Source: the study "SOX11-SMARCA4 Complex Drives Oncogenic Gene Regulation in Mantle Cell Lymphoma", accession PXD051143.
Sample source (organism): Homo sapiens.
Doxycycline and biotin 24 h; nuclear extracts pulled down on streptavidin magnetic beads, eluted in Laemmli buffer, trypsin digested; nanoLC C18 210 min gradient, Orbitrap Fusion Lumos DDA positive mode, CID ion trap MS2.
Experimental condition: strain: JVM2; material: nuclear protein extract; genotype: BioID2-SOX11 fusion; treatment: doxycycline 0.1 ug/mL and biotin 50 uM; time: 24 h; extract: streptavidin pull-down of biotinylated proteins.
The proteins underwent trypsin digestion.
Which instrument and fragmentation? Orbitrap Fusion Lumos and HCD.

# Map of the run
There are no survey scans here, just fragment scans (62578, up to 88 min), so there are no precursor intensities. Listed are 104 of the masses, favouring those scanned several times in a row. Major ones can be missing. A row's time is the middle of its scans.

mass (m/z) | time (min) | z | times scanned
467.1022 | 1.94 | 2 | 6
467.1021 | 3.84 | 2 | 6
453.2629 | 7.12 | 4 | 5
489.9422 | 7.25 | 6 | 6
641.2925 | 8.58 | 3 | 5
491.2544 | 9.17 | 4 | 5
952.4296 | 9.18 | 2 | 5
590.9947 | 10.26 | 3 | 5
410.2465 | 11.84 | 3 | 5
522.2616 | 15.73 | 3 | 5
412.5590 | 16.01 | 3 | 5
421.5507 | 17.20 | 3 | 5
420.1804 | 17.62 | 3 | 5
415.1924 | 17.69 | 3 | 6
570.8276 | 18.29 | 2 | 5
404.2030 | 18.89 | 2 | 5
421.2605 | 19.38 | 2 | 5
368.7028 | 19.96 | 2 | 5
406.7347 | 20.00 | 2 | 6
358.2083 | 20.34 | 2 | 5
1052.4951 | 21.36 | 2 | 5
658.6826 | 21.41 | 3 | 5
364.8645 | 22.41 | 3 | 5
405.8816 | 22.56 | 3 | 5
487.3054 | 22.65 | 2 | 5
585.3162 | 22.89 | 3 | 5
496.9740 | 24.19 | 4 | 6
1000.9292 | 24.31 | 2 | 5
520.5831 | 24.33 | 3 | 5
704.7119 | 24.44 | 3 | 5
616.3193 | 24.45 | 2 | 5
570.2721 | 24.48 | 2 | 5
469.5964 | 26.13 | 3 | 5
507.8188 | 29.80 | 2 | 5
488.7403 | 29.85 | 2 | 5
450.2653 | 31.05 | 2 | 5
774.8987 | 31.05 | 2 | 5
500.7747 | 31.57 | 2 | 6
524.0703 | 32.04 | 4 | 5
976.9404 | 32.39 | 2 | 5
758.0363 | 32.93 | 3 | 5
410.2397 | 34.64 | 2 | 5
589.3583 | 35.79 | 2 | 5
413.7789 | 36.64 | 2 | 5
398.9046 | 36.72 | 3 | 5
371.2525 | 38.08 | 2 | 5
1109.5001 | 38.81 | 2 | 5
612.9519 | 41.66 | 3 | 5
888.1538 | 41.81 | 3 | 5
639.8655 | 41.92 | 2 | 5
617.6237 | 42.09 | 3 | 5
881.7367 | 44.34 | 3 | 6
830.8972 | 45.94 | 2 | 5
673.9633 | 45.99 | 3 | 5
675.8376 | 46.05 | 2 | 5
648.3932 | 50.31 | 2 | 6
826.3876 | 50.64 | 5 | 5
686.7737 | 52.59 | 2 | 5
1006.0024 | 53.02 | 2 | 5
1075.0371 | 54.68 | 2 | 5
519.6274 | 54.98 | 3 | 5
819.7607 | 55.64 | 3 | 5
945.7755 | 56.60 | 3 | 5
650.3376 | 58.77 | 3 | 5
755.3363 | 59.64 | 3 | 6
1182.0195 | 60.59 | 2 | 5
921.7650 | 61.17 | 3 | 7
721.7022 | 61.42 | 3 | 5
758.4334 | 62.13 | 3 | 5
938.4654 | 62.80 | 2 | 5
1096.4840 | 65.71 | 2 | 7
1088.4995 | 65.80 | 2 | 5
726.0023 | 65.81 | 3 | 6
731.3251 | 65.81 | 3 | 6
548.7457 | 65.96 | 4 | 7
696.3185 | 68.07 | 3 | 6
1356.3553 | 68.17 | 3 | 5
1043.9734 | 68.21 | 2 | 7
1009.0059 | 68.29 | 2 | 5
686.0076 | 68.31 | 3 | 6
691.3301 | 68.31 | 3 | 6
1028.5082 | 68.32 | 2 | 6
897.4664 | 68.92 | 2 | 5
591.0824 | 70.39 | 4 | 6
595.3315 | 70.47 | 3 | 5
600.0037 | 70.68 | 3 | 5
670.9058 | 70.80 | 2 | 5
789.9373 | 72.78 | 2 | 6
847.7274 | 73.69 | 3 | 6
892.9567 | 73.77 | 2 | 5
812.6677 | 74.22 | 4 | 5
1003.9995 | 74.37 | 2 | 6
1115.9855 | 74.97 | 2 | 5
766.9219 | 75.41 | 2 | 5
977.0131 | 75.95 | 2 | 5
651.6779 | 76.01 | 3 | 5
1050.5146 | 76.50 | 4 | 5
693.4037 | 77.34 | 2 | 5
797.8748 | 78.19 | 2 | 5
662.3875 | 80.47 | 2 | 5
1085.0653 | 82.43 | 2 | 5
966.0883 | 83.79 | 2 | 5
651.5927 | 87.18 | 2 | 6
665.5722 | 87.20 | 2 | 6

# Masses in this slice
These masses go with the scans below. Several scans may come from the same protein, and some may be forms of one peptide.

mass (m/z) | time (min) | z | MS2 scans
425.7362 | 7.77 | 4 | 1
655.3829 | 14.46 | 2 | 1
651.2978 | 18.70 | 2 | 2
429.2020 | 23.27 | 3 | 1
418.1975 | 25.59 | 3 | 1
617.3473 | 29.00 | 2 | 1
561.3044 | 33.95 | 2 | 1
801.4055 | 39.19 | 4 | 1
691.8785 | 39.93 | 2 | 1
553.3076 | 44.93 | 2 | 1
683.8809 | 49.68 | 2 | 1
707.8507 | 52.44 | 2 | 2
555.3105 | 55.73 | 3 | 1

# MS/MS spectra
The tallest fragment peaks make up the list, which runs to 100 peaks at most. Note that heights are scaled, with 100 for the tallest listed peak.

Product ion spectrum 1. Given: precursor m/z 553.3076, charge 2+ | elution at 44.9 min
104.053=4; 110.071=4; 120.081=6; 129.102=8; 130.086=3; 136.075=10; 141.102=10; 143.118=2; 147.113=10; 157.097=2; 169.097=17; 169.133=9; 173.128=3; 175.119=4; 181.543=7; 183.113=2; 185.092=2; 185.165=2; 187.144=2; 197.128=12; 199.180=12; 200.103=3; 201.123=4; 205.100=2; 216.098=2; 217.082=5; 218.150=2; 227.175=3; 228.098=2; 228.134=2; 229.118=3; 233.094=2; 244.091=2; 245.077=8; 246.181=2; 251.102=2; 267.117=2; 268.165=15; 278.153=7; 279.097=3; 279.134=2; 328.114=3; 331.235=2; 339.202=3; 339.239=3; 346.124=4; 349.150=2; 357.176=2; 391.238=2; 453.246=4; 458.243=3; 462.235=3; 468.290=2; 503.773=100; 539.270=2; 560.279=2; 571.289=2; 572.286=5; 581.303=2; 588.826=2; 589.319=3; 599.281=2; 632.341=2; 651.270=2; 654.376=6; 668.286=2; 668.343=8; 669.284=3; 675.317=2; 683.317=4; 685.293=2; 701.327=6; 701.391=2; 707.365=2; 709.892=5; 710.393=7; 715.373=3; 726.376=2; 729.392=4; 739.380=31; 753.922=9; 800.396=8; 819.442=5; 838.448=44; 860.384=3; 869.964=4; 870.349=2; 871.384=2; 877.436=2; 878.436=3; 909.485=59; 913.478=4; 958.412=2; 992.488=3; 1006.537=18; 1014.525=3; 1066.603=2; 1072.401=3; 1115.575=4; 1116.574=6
Potential peptides:
1. VPAVANYIMK | high
Labelled peaks: imm(M) 104.053; y1-H2O 129.102; y1-NH3 130.086; imm(Y) 136.075; internal PA-CO 141.102; y1 147.113; internal PA 169.097; a2 169.133; b2 197.128; b3 268.165; y2 278.153; internal PAVA 339.202; internal ANY 349.150; y3 391.238; internal PAVAN 453.246; internal ANYI 462.235; y9(2+) 503.773; y5 668.343; b7 715.373; y6 739.380; y7 838.448; y8 909.485; y9 1006.537

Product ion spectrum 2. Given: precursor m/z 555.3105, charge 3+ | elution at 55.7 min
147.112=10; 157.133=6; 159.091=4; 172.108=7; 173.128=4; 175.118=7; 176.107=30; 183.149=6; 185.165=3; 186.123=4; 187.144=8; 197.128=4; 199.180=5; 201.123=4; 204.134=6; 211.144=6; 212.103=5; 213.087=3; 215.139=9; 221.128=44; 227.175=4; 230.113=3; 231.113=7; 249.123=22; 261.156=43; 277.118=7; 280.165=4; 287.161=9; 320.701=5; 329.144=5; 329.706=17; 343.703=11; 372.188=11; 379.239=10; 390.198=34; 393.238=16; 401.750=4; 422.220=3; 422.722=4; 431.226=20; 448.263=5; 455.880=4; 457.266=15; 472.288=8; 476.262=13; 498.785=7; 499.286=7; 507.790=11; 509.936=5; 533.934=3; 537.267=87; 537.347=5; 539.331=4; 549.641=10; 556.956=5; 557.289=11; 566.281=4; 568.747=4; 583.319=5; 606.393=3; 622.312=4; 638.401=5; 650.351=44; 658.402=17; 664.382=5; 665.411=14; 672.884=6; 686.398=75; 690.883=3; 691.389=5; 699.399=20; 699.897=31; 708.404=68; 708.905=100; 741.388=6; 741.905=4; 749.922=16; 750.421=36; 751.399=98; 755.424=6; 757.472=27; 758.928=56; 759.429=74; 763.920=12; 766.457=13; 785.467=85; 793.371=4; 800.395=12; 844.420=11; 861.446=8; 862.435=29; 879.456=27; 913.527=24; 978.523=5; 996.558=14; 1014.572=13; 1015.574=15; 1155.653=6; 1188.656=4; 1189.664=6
Potential peptides:
1. FTARPLVQTIFEGGK | high
Labelled peaks: y1 147.112; internal PL-CO 183.149; y2-H2O 186.123; internal TI-CO 187.144; internal TI-H2O 197.128; y2 204.134; internal PL 211.144; internal QT-H2O 212.103; internal TI 215.139; a2 221.128; internal QT 230.113; b2-H2O 231.113; b2 249.123; y3 261.156; internal FE 277.118; b5(2+) 287.161; b6(2+) 343.703; y4-H2O 372.188; y4 390.198; b7(2+) 393.238; y8-H2O(2+) 431.226; b8-H2O(2+) 448.263; b8(2+) 457.266; b4 476.262; b9-H2O(2+) 498.785; b9-H2O(2+) 13C 499.286; b9(2+) 507.790; y5 537.267; y6 650.351; a6 658.402; y12(2+) 672.884; b6 686.398; y13-H2O(2+) 699.399; y13-NH3(2+) 699.897; y13(2+) 708.404; y13(2+) 13C 708.905; y14-H2O(2+) 749.922; y14-NH3(2+) 750.421; y7 751.399; a7 757.472; y14(2+) 758.928; y14(2+) 13C 759.429; b7 785.467; y8-H2O 861.446; y8-NH3 862.435; y8 879.456; b8 913.527; y9 978.523; b9-H2O 996.558; b9 1014.572; b9 13C 1015.574; y11 1188.656

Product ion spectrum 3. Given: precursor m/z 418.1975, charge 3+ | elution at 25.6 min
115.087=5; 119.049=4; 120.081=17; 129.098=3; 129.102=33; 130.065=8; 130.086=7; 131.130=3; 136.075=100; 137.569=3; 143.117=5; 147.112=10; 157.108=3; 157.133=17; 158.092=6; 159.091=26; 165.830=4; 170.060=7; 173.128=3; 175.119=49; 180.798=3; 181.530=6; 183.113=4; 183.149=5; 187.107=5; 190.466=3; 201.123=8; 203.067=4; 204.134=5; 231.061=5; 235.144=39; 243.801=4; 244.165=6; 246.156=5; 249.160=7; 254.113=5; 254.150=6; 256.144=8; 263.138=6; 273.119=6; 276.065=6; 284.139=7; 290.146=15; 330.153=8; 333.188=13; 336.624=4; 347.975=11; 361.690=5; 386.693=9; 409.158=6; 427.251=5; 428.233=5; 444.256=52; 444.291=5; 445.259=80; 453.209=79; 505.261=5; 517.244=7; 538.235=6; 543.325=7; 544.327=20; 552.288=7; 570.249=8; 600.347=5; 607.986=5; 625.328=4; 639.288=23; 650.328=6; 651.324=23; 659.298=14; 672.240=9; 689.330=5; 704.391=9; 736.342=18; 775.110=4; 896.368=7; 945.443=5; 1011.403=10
Potential peptides:
1. IKDC[+57.0215]PWYDR | high
Labelled peaks: imm(Y) 136.075; y1-H2O 157.108; y1-NH3 158.092; imm(W) 159.091; y1 175.119; y2-NH3 273.119; y2 290.146; y3 453.209; b4 517.244; y8(2+) 570.249; y4 639.288; y5 736.342; y6 896.368; y7 1011.403

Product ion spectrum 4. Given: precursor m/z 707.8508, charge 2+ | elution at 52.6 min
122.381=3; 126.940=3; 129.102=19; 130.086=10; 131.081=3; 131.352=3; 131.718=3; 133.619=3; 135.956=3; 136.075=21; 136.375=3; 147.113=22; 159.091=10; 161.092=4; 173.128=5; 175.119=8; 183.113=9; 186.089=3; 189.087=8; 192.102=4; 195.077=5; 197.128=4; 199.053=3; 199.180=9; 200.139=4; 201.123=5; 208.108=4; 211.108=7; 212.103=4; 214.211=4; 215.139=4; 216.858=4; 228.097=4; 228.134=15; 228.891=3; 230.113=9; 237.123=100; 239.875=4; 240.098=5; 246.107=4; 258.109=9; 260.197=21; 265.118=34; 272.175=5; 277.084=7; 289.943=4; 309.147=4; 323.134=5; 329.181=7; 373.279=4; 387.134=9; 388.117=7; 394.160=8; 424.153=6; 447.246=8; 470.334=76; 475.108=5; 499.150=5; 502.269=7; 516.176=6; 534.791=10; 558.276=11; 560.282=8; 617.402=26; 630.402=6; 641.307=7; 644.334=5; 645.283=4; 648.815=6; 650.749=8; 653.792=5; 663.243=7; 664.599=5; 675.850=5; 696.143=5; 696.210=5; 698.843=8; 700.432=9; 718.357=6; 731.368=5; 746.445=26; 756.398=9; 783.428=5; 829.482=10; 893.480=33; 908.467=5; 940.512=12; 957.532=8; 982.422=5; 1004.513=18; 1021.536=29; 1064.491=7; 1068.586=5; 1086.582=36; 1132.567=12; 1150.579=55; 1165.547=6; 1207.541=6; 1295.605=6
Potential peptides:
1. TYEQM[+15.9949]EFPLLK | high
Labelled peaks: y1-H2O 129.102; y1-NH3 130.086; imm(Y) 136.075; y1 147.113; internal EQ-CO 230.113; a2 237.123; internal EQ-H2O 240.098; internal EQ 258.109; y2 260.197; b2 265.118; internal M[+15.9949]E 277.084; y3 373.279; b3 394.160; internal M[+15.9949]EF 424.153; y7(2+) 447.246; y4 470.334; y8-H2O(2+) 502.269; y5 617.402; y10-NH3(2+) 648.815; precursor-CH4SO(2+) 675.850; precursor-H2O(2+) 698.843; y6 746.445; y7-CH4SO 829.482; y7 893.480; y8-NH3 1004.513; y8 1021.536; y9-CH4SO 1086.582; y9-H2O 1132.567; y9 1150.579

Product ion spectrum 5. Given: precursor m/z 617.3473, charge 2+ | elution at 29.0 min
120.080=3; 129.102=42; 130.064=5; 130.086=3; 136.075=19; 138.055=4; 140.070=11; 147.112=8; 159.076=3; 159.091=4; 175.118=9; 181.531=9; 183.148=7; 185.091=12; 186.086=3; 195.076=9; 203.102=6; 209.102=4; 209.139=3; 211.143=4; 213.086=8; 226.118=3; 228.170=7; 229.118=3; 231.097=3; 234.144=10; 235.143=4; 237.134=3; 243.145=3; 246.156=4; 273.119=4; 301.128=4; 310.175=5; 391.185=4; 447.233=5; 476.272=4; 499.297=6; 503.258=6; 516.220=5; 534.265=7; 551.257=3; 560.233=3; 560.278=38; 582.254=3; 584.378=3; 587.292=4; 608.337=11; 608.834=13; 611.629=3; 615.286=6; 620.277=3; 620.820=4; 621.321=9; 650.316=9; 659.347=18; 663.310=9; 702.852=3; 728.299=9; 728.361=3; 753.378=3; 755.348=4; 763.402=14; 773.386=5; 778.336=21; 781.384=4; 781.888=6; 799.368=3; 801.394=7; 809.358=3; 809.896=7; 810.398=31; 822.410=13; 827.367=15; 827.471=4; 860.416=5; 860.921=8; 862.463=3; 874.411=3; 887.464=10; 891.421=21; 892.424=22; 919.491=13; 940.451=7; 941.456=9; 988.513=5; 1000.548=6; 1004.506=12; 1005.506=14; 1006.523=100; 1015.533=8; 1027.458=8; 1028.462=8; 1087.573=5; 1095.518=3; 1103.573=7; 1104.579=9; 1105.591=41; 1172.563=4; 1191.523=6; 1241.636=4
Potential peptides:
1. KLVEAENSKSK with an M+1 precursor | very low
Labelled peaks: y1-H2O 129.102; y1-NH3 130.086; y1 147.112; y2 234.144; precursor-NH3(2+) 608.337; precursor-NH3(2+) 13C 608.834; y7 763.402; y8-H2O 874.411; y8 892.424; y10-NH3 1087.573; y10 1104.579; y10 13C 1105.591

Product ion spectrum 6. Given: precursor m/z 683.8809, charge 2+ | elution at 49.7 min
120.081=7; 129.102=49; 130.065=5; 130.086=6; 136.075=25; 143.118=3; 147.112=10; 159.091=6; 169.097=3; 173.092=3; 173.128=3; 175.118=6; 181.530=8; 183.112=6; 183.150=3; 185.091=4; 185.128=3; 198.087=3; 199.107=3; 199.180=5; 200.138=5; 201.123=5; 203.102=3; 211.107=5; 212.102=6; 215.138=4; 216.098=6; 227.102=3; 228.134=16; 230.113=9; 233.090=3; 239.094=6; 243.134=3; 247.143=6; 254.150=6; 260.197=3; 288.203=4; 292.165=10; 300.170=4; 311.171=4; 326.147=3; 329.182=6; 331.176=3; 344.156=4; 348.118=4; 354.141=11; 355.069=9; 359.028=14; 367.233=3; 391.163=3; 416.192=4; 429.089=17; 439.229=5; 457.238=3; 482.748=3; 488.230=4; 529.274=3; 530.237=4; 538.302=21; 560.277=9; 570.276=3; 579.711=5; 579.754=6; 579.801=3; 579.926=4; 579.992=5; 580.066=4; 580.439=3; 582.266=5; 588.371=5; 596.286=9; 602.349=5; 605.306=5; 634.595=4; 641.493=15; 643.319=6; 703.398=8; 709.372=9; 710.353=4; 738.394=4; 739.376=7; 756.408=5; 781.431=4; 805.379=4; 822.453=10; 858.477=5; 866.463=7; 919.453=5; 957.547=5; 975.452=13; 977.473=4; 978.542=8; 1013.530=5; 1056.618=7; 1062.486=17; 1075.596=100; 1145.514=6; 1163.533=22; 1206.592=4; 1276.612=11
Potential peptides:
1. YKPGVLLGFNMK | high
Labelled peaks: imm(F) 120.081; y1-H2O 129.102; y1-NH3 130.086; imm(Y) 136.075; y1 147.112; internal PGV 254.150; b2 292.165; internal PGVL 367.233; y10(2+) 538.302; y5 596.286; y11(2+) 602.349; y6 709.372; y7 822.453; b9-H2O 957.547; y9 978.542; y10 1075.596

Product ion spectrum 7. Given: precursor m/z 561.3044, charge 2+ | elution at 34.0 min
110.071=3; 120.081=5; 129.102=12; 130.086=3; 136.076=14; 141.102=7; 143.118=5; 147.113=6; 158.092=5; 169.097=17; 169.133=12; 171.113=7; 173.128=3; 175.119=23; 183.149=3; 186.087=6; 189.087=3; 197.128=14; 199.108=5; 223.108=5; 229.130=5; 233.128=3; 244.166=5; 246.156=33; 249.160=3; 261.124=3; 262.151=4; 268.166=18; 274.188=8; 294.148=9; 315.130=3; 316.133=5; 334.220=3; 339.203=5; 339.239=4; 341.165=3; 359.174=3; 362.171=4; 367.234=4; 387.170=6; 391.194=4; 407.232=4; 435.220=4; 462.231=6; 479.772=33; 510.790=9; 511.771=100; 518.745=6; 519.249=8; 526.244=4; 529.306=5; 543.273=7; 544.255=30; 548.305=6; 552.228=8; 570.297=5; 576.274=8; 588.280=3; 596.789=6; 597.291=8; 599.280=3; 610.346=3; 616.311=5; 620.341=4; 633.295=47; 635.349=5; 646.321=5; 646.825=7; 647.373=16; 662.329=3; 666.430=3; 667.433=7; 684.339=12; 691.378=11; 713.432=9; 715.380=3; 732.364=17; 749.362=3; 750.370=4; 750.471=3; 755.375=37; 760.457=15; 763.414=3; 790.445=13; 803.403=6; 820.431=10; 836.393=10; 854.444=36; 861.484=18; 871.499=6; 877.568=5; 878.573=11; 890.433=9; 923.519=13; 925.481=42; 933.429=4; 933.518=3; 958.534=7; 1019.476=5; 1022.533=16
Relative to scan 1, the neutral mass is about 15.99 Da heavier. Shared peaks include scan 1's b2, b3, b7 and y1. Shifted by that mass: that scan's y2 to 294.148, y3 to 407.232, y5 to 684.339, y6 to 755.375, y7 to 854.444.
Potential peptides:
1. VPAVANYIM[+15.9949]K | high
Labelled peaks: y1-H2O 129.102; y1-NH3 130.086; imm(Y) 136.076; y1 147.113; a2 169.133; b2 197.128; b3 268.166; y2 294.148; internal PAVA 339.203; a4 339.239; b4 367.234; y3 407.232; y9-CH4SO(2+) 479.772; y9(2+) 511.771; precursor-CH4SO(2+) 529.306; y4 570.297; internal PAVANY 616.311; y5-CH4SO 620.341; y5 684.339; y6-CH4SO 691.378; b7 715.380; y6 755.375; y7-CH4SO 790.445; y7 854.444; y8-CH4SO 861.484; y8 925.481; y9-CH4SO 958.534; y9 1022.533
Looks chimeric with: TPYIVLSGSGK [z=2] - b2 199.108; b3 362.171; y5 435.220; y6 548.305; y7 647.373; y8 760.457; y9 923.519

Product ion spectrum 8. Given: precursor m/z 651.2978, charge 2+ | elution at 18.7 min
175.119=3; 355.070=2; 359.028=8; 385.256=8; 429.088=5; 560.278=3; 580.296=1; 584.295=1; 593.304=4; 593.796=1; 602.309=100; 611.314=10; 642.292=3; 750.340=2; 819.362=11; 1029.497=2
Potential peptides:
1. M[+15.9949]VHIDEEMGPK | very low
2. MVHIDEEM[+15.9949]GPK | very low
The site of the modification is ambiguous.
Labelled peaks (best match): precursor-H2O(2+) 642.292

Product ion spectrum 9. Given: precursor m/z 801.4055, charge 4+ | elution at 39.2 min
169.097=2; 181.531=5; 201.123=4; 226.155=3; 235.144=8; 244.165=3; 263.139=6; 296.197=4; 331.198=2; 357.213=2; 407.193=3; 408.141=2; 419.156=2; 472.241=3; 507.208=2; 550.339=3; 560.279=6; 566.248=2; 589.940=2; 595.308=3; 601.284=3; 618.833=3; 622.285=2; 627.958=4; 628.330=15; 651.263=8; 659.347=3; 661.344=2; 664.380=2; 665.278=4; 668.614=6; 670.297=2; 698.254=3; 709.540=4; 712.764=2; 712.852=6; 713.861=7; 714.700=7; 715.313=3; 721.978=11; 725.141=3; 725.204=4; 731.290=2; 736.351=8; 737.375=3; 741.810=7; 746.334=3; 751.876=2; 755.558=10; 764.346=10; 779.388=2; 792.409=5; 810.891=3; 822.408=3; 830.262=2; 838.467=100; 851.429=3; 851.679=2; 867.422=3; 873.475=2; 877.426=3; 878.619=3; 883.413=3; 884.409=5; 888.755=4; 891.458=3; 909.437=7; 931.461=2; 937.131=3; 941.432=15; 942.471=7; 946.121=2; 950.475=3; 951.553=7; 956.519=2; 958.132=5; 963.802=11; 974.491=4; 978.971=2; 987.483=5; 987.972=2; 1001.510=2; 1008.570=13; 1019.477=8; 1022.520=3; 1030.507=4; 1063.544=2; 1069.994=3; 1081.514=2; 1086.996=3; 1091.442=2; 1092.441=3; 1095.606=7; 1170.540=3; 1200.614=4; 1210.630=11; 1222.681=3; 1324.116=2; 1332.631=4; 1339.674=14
Potential peptides:
1. LSIPKPNLNSTGVNM[+15.9949]M[+15.9949]SSVHLQQNNYGVK | high
Labelled peaks: b2 201.123; b3-H2O 296.197; y15(3+) 589.940; y16(3+) 627.958; y13(2+) 737.375; y14(2+) 810.891; y7 822.408; y15(2+) 884.409; y24(3+) 888.755; y16-CH4SO(2+) 909.437; y25(3+) 931.461; y16(2+) 941.432; y8 950.475; y26(3+) 963.802; y18-CH4SO(2+) 987.483; y27(3+) 1001.510; y18(2+) 1019.477; y28(3+) 1030.507; y9 1063.544; y19(2+) 1069.994; y21(2+) 1170.540; y10 1200.614; b12 1222.681; y24-NH3(2+) 1324.116; y24(2+) 1332.631

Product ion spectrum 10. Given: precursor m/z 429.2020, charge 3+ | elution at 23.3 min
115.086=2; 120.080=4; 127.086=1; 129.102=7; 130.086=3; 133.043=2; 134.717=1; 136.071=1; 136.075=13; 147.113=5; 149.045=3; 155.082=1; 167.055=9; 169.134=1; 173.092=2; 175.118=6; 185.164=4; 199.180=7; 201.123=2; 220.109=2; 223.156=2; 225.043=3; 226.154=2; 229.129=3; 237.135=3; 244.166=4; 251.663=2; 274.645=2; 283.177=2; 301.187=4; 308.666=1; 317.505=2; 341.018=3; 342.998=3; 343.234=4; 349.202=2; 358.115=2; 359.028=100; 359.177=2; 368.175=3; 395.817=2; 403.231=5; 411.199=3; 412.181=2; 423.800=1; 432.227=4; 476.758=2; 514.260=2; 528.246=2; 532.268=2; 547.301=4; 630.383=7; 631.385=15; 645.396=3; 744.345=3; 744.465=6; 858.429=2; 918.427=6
Potential peptides:
1. MVHIDEEMGPK | fairly high
Labelled peaks: y1-H2O 129.102; y1-NH3 130.086; y1 147.113; y2-H2O 226.154; y2 244.166; y3-H2O 283.177; y3 301.187; b3 368.175; y4 432.227; y9(2+) 528.246; y8 918.427

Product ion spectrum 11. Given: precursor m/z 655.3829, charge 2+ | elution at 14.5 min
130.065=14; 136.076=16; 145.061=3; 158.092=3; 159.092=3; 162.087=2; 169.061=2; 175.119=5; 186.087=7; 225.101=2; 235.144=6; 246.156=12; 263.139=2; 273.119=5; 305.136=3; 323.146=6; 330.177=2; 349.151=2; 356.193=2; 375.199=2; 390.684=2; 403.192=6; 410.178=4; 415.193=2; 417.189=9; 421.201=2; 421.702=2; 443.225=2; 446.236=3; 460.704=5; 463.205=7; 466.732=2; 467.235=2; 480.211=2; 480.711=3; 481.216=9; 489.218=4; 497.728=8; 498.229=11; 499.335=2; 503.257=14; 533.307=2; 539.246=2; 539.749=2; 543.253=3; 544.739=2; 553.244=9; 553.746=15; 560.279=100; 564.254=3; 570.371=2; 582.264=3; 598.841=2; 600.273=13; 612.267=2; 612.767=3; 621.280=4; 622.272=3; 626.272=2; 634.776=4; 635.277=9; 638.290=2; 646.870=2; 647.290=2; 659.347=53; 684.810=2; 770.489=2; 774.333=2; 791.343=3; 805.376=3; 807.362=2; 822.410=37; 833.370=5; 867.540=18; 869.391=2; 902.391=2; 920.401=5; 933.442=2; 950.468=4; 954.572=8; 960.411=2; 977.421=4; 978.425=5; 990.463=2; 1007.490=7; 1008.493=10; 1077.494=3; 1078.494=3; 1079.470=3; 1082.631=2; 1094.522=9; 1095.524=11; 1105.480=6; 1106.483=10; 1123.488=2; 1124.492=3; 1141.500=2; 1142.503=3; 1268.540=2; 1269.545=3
Potential peptides:
1. LNQSPSLAPVKR | fairly high
Labelled peaks: y1-NH3 158.092; y1 175.119; b3 356.193; b4 443.225; y4 499.335; y10-NH3(2+) 533.307; y5 570.371; y11(2+) 598.841; precursor-NH3(2+) 646.870; y7 770.489; y8 867.540; y9 954.572; y10 1082.631
Looks chimeric with: NAHSATTWSGQYVGGAEAR [z=3] - b2 186.087; y2 246.156; b3 323.146; y3 375.199; b4 410.178; y4 446.236; b5 481.216; y5 503.257; y6 560.279; b6 582.264; y7 659.347; y8 822.410; b8 869.391; y9 950.468; y10 1007.490; y11 1094.522; b11 1141.500

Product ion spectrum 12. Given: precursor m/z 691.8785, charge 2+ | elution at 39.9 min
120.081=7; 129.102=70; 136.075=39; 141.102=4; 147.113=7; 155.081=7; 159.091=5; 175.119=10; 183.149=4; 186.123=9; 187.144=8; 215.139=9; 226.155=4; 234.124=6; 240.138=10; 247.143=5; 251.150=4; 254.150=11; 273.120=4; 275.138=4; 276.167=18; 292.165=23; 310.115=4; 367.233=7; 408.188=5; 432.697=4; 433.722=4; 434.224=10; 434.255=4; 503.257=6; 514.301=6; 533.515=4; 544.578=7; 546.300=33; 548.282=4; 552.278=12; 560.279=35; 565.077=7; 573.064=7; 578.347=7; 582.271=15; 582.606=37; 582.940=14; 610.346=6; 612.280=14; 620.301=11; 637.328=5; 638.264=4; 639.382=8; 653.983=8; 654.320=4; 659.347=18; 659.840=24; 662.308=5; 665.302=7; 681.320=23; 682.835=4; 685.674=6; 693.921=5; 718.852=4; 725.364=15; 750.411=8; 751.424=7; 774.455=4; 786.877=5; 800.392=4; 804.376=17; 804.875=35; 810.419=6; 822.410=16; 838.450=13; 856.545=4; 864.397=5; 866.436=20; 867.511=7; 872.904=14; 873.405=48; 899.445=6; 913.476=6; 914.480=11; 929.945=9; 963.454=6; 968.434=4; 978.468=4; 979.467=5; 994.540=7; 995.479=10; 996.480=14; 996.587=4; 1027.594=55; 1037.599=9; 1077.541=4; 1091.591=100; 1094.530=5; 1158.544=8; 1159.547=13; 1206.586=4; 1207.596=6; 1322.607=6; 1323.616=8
Compared with scan 6, the neutral mass is about 16.00 Da heavier. The peaks in common include that scan's b2 and y1. Shifted by that mass: scan 6's y5 to 612.280, y6 to 725.364, y7 to 838.450, y9 to 994.540, y10 to 1091.591.
Potential peptides:
1. YKPGVLLGFNM[+15.9949]K | high
Labelled peaks: imm(F) 120.081; y1-H2O 129.102; imm(Y) 136.075; y1 147.113; internal PGV 254.150; b2-NH3 275.138; b2 292.165; internal PGVL 367.233; y3 408.188; y10-CH4SO(2+) 514.301; y10(2+) 546.300; y5-CH4SO 548.282; y11-CH4SO(2+) 578.347; y11(2+) 610.346; y5 612.280; y6 725.364; y7-CH4SO 774.455; y7 838.450; y9 994.540; y10-CH4SO 1027.594; y10 1091.591
Looks chimeric with: LTIHGDLYYEGKEFETR [z=3] - y1 175.119; b2 215.139; y2 276.167; y4 552.278; b6 637.328; y5 681.320; b7 750.411; y7 866.436; b8 913.476; y8 995.479; y9 1158.544

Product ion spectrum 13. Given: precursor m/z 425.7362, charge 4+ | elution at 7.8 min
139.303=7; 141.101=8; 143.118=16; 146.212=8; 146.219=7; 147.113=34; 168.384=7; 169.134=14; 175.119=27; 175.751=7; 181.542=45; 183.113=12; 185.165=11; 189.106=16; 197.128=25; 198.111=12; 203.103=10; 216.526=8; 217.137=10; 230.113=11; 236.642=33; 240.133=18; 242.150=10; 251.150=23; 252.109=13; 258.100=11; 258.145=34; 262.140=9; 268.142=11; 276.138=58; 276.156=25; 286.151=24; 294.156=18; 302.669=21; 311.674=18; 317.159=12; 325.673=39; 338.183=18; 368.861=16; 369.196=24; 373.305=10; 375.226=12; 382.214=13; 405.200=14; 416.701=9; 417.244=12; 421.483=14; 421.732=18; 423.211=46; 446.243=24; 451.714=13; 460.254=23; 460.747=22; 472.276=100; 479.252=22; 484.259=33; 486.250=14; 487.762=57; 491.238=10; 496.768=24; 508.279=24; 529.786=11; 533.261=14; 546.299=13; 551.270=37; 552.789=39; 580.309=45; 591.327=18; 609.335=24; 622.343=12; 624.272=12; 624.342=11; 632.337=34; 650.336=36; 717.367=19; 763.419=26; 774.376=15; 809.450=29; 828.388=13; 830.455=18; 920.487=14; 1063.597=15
Potential peptides:
1. ERHQVIQTVHPVEK | high
Labelled peaks: y1 147.113; internal PV-CO 169.134; internal PV 197.128; b3-H2O(2+) 203.103; internal QT 230.113; y4(2+) 236.642; internal IQ 242.150; y2-H2O 258.145; b2-H2O 268.142; b4(2+) 276.138; y2 276.156; b2 286.151; b5-NH3(2+) 317.159; b5(2+) 325.673; internal TVH 338.183; y3 375.226; b6(2+) 382.214; b3-H2O 405.200; precursor-NH3(4+) 421.483; precursor-NH3(4+) 13C 421.732; b3 423.211; b7(2+) 446.243; y8-H2O(2+) 460.254; y8-NH3(2+) 460.747; y4 472.276; b8-H2O(2+) 487.762; b8(2+) 496.768; b4-H2O 533.261; b9(2+) 546.299; b4 551.270; y5-H2O 591.327; y5 609.335; a5 622.343; b5 650.336; b6 763.419; y7 809.450; y8-NH3 920.487

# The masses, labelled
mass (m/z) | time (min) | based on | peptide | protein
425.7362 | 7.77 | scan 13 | ERHQVIQTVHPVEK | ADNP
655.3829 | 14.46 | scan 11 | LNQSPSLAPVKR | ADNP
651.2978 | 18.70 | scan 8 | M[+15.9949]VHIDEEMGPK (only a guess) | ADNP, if the peptide is right
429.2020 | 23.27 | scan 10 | MVHIDEEMGPK | ADNP
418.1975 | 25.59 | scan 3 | IKDC[+57.0215]PWYDR | CPSF4
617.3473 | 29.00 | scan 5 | KLVEAENSKSK with an M+1 precursor (only a guess) | -
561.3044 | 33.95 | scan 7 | VPAVANYIM[+15.9949]K | ADNP
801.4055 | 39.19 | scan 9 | LSIPKPNLNSTGVNM[+15.9949]M[+15.9949]SSVHLQQNNYGVK | ADNP
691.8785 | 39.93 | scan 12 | YKPGVLLGFNM[+15.9949]K | ADNP
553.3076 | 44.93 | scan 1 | VPAVANYIMK | ADNP
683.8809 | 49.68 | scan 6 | YKPGVLLGFNMK | ADNP
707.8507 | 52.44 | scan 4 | TYEQM[+15.9949]EFPLLK | ADNP
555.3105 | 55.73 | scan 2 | FTARPLVQTIFEGGK | KIF2C

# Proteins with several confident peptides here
- Scans 1, 4, 6, 7, 9, 10, 11, 12 and 13: 7 peptides of Activity-dependent neuroprotector homeobox protein (ADNP, Q9H2P0). These scans cover residues 307-335, 474-483, 533-543, 645-658, 706-728 and 818-829 of its 1102 residues. Scan 8 may belong here too.